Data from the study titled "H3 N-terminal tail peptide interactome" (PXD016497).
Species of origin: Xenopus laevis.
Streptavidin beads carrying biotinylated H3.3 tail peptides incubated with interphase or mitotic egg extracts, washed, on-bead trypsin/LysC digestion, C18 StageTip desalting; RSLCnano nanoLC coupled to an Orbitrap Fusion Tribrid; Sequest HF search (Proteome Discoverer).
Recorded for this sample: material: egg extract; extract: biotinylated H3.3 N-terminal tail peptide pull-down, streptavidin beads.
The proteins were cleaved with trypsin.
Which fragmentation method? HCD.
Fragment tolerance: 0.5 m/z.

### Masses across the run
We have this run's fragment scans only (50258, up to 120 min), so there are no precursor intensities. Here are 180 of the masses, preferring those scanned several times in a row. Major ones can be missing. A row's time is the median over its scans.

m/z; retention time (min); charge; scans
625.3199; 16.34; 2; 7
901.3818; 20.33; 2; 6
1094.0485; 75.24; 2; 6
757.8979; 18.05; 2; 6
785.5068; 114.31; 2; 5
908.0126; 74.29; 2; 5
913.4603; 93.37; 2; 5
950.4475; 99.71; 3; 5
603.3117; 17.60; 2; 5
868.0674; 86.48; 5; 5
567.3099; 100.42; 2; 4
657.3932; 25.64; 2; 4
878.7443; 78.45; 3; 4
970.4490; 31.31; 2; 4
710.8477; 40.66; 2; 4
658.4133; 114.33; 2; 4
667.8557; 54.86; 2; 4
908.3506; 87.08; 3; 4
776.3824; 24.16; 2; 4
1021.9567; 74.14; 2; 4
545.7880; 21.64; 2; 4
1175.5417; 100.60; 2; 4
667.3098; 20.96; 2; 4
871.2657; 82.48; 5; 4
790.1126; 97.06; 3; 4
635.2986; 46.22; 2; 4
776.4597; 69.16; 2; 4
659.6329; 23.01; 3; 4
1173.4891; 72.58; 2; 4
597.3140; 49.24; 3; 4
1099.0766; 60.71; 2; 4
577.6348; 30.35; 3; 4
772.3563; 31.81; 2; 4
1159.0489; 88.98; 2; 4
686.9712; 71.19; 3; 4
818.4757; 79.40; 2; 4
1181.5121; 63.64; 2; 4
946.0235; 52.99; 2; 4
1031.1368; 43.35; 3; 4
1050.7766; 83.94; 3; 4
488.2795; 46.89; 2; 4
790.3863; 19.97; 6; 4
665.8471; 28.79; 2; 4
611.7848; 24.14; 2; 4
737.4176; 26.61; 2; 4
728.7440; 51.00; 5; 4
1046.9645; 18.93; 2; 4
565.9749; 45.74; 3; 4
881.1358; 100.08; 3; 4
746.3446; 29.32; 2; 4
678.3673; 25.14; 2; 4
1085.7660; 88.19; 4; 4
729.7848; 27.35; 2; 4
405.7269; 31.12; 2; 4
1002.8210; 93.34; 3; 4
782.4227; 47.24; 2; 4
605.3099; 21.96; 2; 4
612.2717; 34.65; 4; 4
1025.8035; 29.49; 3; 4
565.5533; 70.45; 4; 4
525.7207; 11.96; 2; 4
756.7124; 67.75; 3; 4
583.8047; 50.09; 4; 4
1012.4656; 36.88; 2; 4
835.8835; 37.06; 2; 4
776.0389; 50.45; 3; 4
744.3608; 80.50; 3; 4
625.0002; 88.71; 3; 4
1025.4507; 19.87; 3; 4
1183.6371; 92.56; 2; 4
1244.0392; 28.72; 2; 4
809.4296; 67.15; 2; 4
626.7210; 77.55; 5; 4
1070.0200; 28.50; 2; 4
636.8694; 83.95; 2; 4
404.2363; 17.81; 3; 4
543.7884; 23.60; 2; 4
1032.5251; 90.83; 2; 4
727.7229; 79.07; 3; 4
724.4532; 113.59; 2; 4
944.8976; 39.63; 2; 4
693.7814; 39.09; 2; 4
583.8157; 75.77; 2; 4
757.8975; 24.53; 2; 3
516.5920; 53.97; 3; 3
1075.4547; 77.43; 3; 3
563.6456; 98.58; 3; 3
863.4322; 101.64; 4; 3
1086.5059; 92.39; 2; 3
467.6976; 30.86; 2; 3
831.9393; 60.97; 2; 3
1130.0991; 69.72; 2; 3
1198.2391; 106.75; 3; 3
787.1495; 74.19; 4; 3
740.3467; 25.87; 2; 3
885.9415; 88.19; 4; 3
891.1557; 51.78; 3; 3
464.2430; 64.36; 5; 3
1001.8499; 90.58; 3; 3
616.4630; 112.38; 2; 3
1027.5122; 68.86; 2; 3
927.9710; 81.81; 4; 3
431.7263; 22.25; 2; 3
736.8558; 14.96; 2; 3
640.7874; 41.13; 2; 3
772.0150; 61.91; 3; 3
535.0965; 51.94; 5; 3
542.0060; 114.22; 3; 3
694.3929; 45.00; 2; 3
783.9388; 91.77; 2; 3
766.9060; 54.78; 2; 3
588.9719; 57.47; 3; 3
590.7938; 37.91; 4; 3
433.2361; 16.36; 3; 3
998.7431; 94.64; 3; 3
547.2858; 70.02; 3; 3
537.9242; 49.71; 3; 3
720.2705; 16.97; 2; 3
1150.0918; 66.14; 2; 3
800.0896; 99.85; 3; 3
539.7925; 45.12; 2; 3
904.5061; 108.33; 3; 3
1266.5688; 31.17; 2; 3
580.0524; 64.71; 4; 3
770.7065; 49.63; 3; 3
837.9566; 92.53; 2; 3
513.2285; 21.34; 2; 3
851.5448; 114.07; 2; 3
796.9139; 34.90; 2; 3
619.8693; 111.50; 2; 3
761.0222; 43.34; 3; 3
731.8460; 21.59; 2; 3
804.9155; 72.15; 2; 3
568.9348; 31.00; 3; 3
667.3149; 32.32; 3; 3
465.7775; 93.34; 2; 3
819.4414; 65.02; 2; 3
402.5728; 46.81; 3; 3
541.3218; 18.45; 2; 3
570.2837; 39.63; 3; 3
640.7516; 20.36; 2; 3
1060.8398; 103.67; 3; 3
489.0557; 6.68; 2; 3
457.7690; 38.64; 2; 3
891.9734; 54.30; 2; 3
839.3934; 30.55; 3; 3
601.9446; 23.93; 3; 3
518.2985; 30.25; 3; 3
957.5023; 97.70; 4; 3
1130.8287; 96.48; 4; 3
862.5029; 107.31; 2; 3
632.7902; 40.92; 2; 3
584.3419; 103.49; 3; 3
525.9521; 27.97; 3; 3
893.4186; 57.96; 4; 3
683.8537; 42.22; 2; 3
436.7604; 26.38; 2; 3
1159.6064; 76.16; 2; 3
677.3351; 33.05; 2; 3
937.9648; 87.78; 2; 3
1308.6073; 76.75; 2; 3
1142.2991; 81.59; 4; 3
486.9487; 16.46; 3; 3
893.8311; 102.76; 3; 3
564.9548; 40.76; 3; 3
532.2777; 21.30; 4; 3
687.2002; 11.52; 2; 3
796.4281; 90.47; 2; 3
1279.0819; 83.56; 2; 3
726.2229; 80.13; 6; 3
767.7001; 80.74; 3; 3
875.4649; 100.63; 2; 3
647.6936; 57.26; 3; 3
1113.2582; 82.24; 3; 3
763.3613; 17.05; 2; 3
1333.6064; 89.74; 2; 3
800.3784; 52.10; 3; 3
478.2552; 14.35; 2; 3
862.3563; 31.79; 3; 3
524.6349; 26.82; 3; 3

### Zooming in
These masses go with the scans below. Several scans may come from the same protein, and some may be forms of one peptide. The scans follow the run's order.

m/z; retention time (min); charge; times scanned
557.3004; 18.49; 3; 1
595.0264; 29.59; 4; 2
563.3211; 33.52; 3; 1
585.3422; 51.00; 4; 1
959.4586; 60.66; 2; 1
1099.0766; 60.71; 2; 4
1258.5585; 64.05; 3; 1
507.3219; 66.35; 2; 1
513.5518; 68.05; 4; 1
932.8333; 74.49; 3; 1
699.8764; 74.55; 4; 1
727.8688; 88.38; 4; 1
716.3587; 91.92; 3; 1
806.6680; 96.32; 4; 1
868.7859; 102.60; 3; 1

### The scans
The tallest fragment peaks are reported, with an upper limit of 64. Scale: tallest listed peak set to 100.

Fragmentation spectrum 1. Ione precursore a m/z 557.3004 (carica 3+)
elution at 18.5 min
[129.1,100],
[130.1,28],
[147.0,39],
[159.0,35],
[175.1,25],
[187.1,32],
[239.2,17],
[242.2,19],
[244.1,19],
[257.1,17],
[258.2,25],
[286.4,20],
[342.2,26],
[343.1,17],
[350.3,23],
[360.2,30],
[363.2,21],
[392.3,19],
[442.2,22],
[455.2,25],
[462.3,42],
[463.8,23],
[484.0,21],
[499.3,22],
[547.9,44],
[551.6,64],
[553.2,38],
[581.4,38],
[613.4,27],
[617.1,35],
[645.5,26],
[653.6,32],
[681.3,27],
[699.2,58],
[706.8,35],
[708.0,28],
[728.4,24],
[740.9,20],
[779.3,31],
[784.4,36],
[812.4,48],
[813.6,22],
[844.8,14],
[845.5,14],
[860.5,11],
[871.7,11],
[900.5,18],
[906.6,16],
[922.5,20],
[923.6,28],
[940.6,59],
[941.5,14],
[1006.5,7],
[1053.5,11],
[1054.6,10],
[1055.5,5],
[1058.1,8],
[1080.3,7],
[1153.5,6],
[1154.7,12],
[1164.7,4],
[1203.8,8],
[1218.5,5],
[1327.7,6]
Fragment assignments:
y1-H2O: 129.1
y1: 147.0
b2: 159.0
y2-H2O: 242.2
b3: 258.2
y6²⁺: 350.3
parent-H2O³⁺: 551.6
b7: 617.1
y6-H2O: 681.3
y6: 699.2
y13²⁺: 706.8
y7: 812.4
y7 13C: 813.6
y8: 940.6
y8 13C: 941.5
y9: 1053.5
y10: 1154.7
Matches:
1) TGVSGNTIQLSTNHIK - very strong, 99%

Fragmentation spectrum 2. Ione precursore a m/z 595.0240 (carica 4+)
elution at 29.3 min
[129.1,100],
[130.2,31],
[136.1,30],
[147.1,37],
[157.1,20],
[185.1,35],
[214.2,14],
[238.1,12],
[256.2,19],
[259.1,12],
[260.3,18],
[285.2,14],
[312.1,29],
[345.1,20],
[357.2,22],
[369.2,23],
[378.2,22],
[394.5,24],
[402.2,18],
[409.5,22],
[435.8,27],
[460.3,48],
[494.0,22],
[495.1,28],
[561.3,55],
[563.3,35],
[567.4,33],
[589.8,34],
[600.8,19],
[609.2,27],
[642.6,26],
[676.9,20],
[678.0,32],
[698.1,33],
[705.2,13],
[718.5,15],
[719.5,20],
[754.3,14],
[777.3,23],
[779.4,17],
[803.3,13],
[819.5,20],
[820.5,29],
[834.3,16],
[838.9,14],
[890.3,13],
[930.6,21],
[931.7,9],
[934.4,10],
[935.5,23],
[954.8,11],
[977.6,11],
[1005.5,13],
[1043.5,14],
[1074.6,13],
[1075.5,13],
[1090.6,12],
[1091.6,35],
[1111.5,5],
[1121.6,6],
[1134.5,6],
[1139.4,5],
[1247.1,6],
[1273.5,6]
Fragment assignments: no assignments
Matches: not identified

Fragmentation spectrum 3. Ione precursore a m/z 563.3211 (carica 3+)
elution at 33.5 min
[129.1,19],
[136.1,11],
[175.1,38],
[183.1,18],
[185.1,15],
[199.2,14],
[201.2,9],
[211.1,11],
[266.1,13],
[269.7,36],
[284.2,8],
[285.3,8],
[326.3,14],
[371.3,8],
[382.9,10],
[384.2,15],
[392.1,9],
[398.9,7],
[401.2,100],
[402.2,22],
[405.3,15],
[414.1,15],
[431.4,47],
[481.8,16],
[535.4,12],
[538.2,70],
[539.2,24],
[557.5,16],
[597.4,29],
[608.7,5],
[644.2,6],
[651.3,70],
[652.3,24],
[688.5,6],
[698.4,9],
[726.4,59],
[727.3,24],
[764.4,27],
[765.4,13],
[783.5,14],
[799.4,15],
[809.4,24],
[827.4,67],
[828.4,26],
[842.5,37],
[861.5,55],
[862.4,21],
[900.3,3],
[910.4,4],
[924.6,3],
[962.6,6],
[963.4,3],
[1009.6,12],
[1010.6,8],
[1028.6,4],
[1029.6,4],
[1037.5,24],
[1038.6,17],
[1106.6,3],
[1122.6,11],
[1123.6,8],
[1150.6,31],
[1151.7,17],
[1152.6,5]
Fragment assignments:
b2²⁺: 136.1
y1: 175.1
y3²⁺: 201.2
y4²⁺: 269.7
y5²⁺: 326.3
y6²⁺: 382.9
y3: 401.2
y3 13C: 402.2
b7-H2O²⁺: 405.3
b7²⁺: 414.1
y7²⁺: 431.4
y8²⁺: 481.8
y4: 538.2
y4 13C: 539.2
parent-H2O³⁺: 557.5
b5: 597.4
b11²⁺: 644.2
y5: 651.3
y5 13C: 652.3
a6: 698.4
b6: 726.4
b6 13C: 727.3
y6: 764.4
y6 13C: 765.4
b7-H2O: 809.4
b7: 827.4
b7 13C: 828.4
y7: 861.5
y7 13C: 862.4
b8: 924.6
y8: 962.6
y8 13C: 963.4
b9: 1037.5
b9 13C: 1038.6
b10: 1150.6
b10 13C: 1151.7
Matches:
1) LREVVETPLLHPER - very strong, 99%

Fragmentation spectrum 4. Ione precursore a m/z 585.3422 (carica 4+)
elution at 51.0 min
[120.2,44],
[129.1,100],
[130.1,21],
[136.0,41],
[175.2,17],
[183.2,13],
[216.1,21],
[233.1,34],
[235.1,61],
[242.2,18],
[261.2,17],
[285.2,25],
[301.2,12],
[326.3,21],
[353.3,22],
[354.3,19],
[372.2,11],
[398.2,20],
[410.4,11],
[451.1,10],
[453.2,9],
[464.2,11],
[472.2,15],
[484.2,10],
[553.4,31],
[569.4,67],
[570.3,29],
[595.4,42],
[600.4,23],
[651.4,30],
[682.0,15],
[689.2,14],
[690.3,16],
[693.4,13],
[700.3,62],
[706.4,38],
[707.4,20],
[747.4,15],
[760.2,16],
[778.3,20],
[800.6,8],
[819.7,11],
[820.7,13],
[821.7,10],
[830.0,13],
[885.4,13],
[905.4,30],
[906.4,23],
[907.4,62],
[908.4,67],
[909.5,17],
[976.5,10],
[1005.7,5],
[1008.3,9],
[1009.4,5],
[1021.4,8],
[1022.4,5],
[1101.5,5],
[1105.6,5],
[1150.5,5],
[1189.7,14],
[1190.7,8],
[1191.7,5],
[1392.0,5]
Fragment assignments:
y1: 175.2
b2: 242.2
y5²⁺: 285.2
y13³⁺: 464.2
y4: 472.2
b5: 553.4
y5: 569.4
y5 13C: 570.3
y11²⁺: 595.4
y6: 706.4
y6 13C: 707.4
b7-H2O: 800.6
y7: 819.7
y15-H2O²⁺: 820.7
y15²⁺: 830.0
b16²⁺: 885.4
y9: 1005.7
y20²⁺: 1105.6
y11: 1189.7
y11 13C: 1190.7
Matches:
1) KLPLTQHMSIPSSVIHPVVVR - very strong, 99%

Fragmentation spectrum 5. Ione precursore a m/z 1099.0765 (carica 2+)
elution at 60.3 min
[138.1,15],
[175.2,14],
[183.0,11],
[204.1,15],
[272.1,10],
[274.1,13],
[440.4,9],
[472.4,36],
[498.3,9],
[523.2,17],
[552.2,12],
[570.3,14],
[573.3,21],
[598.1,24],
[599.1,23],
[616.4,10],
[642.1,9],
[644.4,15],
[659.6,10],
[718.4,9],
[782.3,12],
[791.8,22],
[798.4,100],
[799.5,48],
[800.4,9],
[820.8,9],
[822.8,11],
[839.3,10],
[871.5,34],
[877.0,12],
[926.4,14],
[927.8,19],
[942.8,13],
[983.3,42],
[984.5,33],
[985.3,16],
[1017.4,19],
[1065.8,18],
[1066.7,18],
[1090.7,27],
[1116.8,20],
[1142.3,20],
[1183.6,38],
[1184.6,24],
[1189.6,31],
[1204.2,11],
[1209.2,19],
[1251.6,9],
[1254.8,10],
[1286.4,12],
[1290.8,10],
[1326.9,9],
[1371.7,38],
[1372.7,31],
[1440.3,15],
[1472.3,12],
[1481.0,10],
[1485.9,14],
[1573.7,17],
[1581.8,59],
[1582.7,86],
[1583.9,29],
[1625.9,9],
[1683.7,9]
Fragment assignments:
y1: 175.2
y4: 472.4
y5: 573.3
b7: 616.4
y6: 644.4
y8: 798.4
y8 13C: 799.5
y9: 926.4
y10: 983.3
y10 13C: 984.5
y12: 1183.6
y12 13C: 1184.6
y14: 1371.7
y14 13C: 1372.7
y16: 1581.8
Matches:
1) AGSLEGTPLSTSIGQPGATPVTR - strong, 90%

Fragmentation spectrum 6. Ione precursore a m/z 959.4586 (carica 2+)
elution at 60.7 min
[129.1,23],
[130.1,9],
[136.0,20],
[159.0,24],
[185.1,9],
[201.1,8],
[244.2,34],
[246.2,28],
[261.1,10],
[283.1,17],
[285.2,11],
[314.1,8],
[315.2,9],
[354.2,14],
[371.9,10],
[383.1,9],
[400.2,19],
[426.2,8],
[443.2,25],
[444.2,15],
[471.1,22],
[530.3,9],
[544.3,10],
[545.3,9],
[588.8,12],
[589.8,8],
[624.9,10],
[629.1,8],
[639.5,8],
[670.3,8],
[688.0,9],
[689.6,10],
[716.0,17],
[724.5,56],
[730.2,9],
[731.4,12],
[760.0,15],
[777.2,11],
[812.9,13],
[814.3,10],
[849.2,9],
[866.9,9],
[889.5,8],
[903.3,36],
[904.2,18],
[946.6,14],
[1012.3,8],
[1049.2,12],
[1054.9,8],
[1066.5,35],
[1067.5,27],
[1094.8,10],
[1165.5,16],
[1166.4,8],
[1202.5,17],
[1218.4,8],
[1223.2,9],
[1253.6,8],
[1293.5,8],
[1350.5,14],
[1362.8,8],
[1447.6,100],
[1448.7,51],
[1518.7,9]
Fragment assignments:
a2: 129.1
immonium Y: 136.0
immonium W: 159.0
y2: 246.2
a3: 315.2
b4: 400.2
a5: 443.2
b5: 471.1
y13²⁺: 724.5
y6: 731.4
y14²⁺: 760.0
y8: 903.3
y8 13C: 904.2
y9: 1066.5
y9 13C: 1067.5
y10: 1165.5
y10 13C: 1166.4
y11: 1293.5
y12: 1350.5
y13: 1447.6
y13 13C: 1448.7
y14: 1518.7
Matches:
1) GVWGAPGQVYGDQELDAR - very strong, 99%

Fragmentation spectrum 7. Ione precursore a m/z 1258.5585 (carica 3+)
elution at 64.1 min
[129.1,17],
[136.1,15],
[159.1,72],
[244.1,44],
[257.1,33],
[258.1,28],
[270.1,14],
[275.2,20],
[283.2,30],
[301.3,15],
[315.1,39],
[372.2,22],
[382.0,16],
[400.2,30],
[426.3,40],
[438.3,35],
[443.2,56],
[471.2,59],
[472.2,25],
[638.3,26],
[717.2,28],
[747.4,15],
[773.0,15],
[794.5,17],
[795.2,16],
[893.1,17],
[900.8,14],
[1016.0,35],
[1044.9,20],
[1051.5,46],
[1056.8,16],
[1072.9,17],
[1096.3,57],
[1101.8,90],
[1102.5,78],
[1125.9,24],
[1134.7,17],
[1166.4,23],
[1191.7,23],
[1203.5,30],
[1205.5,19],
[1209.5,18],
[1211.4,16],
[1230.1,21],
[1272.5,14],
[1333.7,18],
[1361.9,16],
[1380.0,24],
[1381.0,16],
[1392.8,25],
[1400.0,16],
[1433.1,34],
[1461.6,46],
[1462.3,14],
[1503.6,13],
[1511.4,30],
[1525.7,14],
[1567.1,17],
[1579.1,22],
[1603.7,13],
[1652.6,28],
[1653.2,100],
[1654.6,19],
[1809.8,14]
Fragment assignments:
a2 or y1-H2O: 129.1
immonium Y: 136.1
immonium W: 159.1
y2-H2O: 257.1
y2: 275.2
a3: 315.1
a4: 372.2
b4-H2O: 382.0
b4: 400.2
y3: 438.3
b5: 471.2
b5 13C: 472.2
y5: 638.3
y17²⁺: 1016.0
y18²⁺: 1051.5
b20²⁺: 1056.8
y29³⁺: 1101.8
y30³⁺: 1125.9
y21²⁺: 1230.1
y24²⁺: 1380.0
y25²⁺: 1461.6
y26²⁺ or b28²⁺: 1511.4
y28²⁺: 1603.7
y29²⁺: 1652.6
b16-H2O: 1654.6
y32²⁺: 1809.8
Matches:
1) GVWGAPGQVYGDQELDARDPN(deam)YDESDQGDTVYQK - weak, 45%
2) GVWGAPGQVYGDQELDARDPNYDESDQ(deam)GDTVYQK - very weak, 30%
3) other - very weak, 25%
Localization is not certain.

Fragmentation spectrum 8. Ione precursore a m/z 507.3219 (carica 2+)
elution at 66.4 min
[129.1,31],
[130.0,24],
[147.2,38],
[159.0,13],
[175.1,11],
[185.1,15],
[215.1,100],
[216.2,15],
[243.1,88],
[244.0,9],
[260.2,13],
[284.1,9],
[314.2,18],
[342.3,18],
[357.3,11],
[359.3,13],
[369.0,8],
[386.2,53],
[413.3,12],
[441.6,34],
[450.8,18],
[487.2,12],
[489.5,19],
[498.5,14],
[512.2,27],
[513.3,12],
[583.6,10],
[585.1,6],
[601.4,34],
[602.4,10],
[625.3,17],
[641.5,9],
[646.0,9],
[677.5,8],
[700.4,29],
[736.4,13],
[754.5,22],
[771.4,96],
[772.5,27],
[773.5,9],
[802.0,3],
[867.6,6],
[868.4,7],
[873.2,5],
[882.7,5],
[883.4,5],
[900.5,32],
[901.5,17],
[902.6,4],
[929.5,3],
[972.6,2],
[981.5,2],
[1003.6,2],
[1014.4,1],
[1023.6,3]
Fragment assignments:
y1-H2O: 129.1
y1: 147.2
a2: 215.1
b2: 243.1
y2: 260.2
b3: 314.2
y3: 359.3
y7²⁺: 386.2
b4: 413.3
y8²⁺: 450.8
y4: 487.2
parent-H2O²⁺: 498.5
y5: 601.4
y5 13C: 602.4
y6: 700.4
b7-H2O: 736.4
b7: 754.5
y7: 771.4
y7 13C: 772.5
b8: 867.6
y8-H2O: 882.7
y8: 900.5
y8 13C: 901.5
Matches:
1) LEAVNKVIK - very strong, 99%

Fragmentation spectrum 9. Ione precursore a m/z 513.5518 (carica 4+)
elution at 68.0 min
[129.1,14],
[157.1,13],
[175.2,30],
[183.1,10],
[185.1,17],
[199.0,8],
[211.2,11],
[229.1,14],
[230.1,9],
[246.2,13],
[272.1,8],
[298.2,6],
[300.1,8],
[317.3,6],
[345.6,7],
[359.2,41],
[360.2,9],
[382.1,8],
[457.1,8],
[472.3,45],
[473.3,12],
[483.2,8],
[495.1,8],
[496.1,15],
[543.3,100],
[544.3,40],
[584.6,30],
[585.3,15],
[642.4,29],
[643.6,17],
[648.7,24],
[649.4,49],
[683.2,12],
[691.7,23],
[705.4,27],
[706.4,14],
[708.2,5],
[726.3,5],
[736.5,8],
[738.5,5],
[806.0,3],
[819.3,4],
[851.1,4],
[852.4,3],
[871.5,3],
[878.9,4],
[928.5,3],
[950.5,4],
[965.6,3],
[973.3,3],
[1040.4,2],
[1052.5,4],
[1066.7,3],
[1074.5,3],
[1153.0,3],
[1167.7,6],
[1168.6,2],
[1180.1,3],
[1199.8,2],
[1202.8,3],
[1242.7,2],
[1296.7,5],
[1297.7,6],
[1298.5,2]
Fragment assignments:
y1-H2O: 157.1
y1: 175.2
y2-NH3: 229.1
y2: 246.2
y5²⁺: 272.1
y3: 359.2
y3 13C: 360.2
y4: 472.3
y4 13C: 473.3
b9²⁺: 483.2
y5: 543.3
y5 13C: 544.3
b11²⁺: 584.6
y6: 642.4
b12²⁺: 648.7
b13²⁺: 705.4
y13²⁺: 708.2
b7: 736.5
y7-NH3: 738.5
b9: 965.6
b10: 1052.5
b11: 1167.7
b11 13C: 1168.6
b12: 1296.7
y12-H2O: 1297.7
y12-H2O 13C: 1298.5
Matches:
1) KGKLPIVNDSDELVAIIAR - very strong, 99%

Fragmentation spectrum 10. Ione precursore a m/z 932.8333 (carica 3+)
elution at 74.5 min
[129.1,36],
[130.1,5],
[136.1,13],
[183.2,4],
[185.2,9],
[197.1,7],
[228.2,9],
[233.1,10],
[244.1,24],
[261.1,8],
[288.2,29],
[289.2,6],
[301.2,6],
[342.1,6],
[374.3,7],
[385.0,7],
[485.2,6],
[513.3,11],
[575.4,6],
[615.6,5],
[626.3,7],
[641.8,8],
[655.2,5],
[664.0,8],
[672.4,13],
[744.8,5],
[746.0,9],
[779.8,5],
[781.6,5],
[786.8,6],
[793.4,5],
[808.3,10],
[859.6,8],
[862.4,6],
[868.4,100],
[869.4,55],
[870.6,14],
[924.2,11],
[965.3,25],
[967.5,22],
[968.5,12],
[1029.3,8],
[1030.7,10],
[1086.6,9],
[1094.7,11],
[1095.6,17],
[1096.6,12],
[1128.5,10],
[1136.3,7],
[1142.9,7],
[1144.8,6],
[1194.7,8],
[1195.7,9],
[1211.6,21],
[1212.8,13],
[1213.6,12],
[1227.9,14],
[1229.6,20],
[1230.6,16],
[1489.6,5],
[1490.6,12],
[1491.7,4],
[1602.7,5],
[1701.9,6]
Fragment assignments:
immonium Y: 136.1
a2: 185.2
y2: 288.2
b4: 513.3
y5: 575.4
b10²⁺: 615.6
b5: 626.3
y6-NH3: 655.2
b11²⁺: 664.0
y6: 672.4
y22³⁺: 862.4
y8: 868.4
y8 13C: 869.4
b16²⁺: 965.3
y9: 967.5
y9 13C: 968.5
y10: 1095.6
y10 13C: 1096.6
b9: 1128.5
y20²⁺: 1142.9
y11: 1194.7
b10: 1229.6
b10 13C: 1230.6
b12: 1489.6
b13: 1602.7
b14: 1701.9
Matches:
1) VIYHLDEEETPYLVKVPVPATDIR - very strong, 99%

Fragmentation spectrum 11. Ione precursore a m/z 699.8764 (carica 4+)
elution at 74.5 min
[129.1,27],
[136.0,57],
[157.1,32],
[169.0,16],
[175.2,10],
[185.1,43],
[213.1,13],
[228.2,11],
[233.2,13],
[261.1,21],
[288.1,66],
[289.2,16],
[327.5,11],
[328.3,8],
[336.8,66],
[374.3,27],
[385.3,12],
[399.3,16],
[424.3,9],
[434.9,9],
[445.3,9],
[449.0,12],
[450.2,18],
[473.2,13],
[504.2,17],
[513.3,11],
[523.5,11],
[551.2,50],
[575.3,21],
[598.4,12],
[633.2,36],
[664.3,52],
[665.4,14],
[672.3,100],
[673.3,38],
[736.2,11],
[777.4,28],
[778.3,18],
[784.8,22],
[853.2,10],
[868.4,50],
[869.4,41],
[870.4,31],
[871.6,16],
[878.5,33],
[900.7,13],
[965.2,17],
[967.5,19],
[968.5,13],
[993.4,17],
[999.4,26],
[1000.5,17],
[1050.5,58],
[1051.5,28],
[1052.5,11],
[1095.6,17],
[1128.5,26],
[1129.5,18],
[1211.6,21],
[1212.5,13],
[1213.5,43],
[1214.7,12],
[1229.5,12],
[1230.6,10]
The same neutral mass as scan 10, at another charge and at about the same time. The peaks in common include that scan's b10, b16²⁺, y2, y5, y6, y8, y9 and y10.
Fragment assignments:
immonium Y: 136.0
y1-H2O: 157.1
y1: 175.2
a2: 185.1
b2: 213.1
y2: 288.1
y6²⁺: 336.8
y8²⁺: 434.9
y4: 504.2
b4: 513.3
y14³⁺: 523.5
y5: 575.3
y6: 672.3
y6 13C: 673.3
y13²⁺ or b12-H2O²⁺: 736.2
y14²⁺: 784.8
y8: 868.4
b16²⁺: 965.2
y9: 967.5
y9 13C: 968.5
b8: 999.4
b8 13C: 1000.5
y10: 1095.6
b9: 1128.5
b9 13C: 1129.5
y21²⁺ or b10-H2O: 1211.6
b10: 1229.5
b10 13C: 1230.6
Matches:
1) VIYHLDEEETPYLVKVPVPATDIR - very strong, 99%

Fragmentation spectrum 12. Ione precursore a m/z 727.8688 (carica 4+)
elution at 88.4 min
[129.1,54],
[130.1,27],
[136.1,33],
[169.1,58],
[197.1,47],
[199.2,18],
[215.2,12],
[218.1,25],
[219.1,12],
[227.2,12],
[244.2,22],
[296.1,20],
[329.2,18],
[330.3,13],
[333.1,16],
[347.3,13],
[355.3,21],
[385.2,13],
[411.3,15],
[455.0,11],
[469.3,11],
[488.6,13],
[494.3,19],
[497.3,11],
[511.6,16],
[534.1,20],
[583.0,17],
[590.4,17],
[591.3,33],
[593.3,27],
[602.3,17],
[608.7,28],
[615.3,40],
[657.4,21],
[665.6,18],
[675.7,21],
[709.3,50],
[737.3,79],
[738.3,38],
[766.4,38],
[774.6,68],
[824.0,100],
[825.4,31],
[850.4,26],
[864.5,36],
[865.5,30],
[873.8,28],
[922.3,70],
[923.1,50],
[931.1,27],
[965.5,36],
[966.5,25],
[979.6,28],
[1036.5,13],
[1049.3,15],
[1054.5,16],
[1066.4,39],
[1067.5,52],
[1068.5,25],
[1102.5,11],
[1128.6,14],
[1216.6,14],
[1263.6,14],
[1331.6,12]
Fragment assignments:
y1-H2O: 129.1
y2: 218.1
y3-H2O: 329.2
y3: 347.3
y4: 494.3
b9²⁺: 534.1
b5: 590.4
y5: 593.3
y17³⁺: 615.3
y12²⁺: 665.6
b6: 737.3
b6 13C: 738.3
y14²⁺: 774.6
y15²⁺: 824.0
b7: 850.4
y8: 864.5
y16²⁺: 873.8
y17²⁺: 922.3
y9: 965.5
y9 13C: 966.5
y18²⁺: 979.6
b9: 1066.4
y10: 1102.5
y11: 1216.6
Matches:
1) KFEQGFITDPVVMSLNHTVGDVFEAK - very strong, 99%

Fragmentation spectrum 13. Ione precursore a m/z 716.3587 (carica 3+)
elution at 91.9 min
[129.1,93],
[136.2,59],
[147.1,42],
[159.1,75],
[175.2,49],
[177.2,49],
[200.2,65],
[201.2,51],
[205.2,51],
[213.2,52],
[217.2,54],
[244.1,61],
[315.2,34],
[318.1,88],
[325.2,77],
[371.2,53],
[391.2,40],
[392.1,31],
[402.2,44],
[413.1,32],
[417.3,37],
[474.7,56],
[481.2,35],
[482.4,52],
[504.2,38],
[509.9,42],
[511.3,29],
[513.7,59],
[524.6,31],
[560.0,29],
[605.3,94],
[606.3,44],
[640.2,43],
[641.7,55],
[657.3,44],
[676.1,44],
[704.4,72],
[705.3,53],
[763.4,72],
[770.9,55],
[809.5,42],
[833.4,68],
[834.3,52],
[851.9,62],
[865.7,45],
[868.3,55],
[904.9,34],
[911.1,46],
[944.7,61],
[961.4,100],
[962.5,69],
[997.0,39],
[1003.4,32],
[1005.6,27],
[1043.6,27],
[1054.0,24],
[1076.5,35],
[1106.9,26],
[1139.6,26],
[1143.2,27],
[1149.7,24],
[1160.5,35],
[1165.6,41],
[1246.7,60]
Fragment assignments:
y1: 175.2
y3: 391.2
b4: 413.1
y4: 504.2
b11-H2O²⁺: 511.3
y5: 605.3
y5 13C: 606.3
b6: 640.2
y6: 704.4
y7: 833.4
y16²⁺: 868.3
y8: 961.4
y8 13C: 962.5
y10: 1165.6
Matches:
1) AEDPVQAISAGFQEVTISER - very strong, 99%

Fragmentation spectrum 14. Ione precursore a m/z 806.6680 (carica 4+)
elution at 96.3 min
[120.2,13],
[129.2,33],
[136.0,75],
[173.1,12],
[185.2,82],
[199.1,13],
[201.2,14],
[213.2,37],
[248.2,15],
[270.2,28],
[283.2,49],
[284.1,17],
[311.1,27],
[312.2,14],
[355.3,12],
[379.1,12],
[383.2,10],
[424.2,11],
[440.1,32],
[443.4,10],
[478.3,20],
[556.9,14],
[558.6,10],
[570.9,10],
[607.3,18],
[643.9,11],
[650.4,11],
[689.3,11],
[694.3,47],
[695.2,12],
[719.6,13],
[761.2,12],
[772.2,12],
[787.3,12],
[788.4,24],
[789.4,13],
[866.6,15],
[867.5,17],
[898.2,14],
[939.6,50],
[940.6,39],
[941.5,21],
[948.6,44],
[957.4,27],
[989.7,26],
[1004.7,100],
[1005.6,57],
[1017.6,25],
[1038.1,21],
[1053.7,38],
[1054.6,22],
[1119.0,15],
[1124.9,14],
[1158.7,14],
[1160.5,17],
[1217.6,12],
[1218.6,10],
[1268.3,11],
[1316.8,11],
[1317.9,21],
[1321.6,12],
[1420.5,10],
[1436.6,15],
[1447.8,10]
Fragment assignments:
immonium F: 120.2
y1-H2O: 129.2
immonium Y: 136.0
a2: 185.2
b2: 213.2
y2: 248.2
b3: 270.2
a4: 355.3
y3: 379.1
b4: 383.2
y4: 478.3
y5: 607.3
y6: 694.3
y6 13C: 695.2
y15²⁺: 898.2
y26³⁺: 1004.7
b20-NH3²⁺ or b20-H2O²⁺: 1119.0
y10: 1158.7
b12: 1316.8
y11: 1321.6
y12: 1436.6
Matches:
1) LVGIVTSRDIDFLTEKDYSTYLSEVMTK - very strong, 99%

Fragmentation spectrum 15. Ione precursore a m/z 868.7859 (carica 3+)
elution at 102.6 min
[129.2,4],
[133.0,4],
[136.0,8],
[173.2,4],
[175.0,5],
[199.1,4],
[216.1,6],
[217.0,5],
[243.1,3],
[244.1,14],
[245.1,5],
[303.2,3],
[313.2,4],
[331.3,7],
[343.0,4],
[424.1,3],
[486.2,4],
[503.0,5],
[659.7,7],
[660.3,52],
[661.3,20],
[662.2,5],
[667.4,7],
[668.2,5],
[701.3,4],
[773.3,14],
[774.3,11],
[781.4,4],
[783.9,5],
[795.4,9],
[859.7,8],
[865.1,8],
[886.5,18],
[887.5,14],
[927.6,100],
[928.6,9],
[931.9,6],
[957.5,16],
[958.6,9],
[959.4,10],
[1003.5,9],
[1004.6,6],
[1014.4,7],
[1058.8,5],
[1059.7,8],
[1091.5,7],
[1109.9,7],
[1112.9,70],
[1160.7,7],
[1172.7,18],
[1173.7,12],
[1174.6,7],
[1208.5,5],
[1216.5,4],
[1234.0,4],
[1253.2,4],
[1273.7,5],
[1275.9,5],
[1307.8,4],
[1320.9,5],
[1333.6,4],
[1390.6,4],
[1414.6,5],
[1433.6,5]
Fragment assignments:
y1: 175.0
b2-H2O: 199.1
b3-H2O: 313.2
y5: 660.3
y5 13C: 661.3
b12²⁺: 667.4
y6: 773.3
y7: 886.5
y8: 957.5
y8 13C: 958.6
b9-H2O: 959.4
y10: 1172.7
y10 13C: 1173.7
b12: 1333.6
b13-H2O: 1414.6
Matches:
1) ESNPPHSDLLQDVNTALIPFLQR - very strong, 99%

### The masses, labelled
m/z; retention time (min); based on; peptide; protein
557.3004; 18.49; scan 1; TGVSGNTIQLSTNHIK; Piwi-like protein 1 (A0A974DSV2)
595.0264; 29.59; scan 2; unlabelled; -
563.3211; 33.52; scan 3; LREVVETPLLHPER; psmc2
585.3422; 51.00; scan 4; KLPLTQHMSIPSSVIHPVVVR; eif2b4.L
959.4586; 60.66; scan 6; GVWGAPGQVYGDQELDAR; Programmed cell death protein 4 (A0A8J1LID9)
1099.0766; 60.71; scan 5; AGSLEGTPLSTSIGQPGATPVTR; tsc2.L
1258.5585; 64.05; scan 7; GVWGAPGQVYGDQELDARDPN(deam)YDESDQGDTVYQK (only a guess); Programmed cell death protein 4 (A0A8J1LID9), if the peptide is right
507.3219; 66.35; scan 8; LEAVNKVIK; psmc2
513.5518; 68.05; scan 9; KGKLPIVNDSDELVAIIAR; impdh1.L
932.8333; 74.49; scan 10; VIYHLDEEETPYLVKVPVPATDIR; dvl2
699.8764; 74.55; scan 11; VIYHLDEEETPYLVKVPVPATDIR; dvl2
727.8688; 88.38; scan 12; KFEQGFITDPVVMSLNHTVGDVFEAK; impdh1.L
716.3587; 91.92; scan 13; AEDPVQAISAGFQEVTISER; Piwi-like protein 1 (A0A974DSV2)
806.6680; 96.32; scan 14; LVGIVTSRDIDFLTEKDYSTYLSEVMTK; impdh1.L
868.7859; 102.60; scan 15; ESNPPHSDLLQDVNTALIPFLQR; cars1

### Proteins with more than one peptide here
- Scans 1 and 13: 2 peptides of Piwi-like protein 1 (XELAEV_18014073mg, A0A974DSV2). These scans cover residues 74-93 and 119-134 of its 872 residues.
- Scans 3 and 8: 2 peptides of 26S proteasome regulatory subunit 7 (psmc2, P46472). These scans cover residues 187-200 and 410-418 of its 433 residues.
- Scans 9, 12 and 14: 3 peptides of Inosine-5'-monophosphate dehydrogenase (impdh1.L, A0A8J1MIL3). These scans cover residues 205-230, 250-277 and 302-320 of its 641 residues.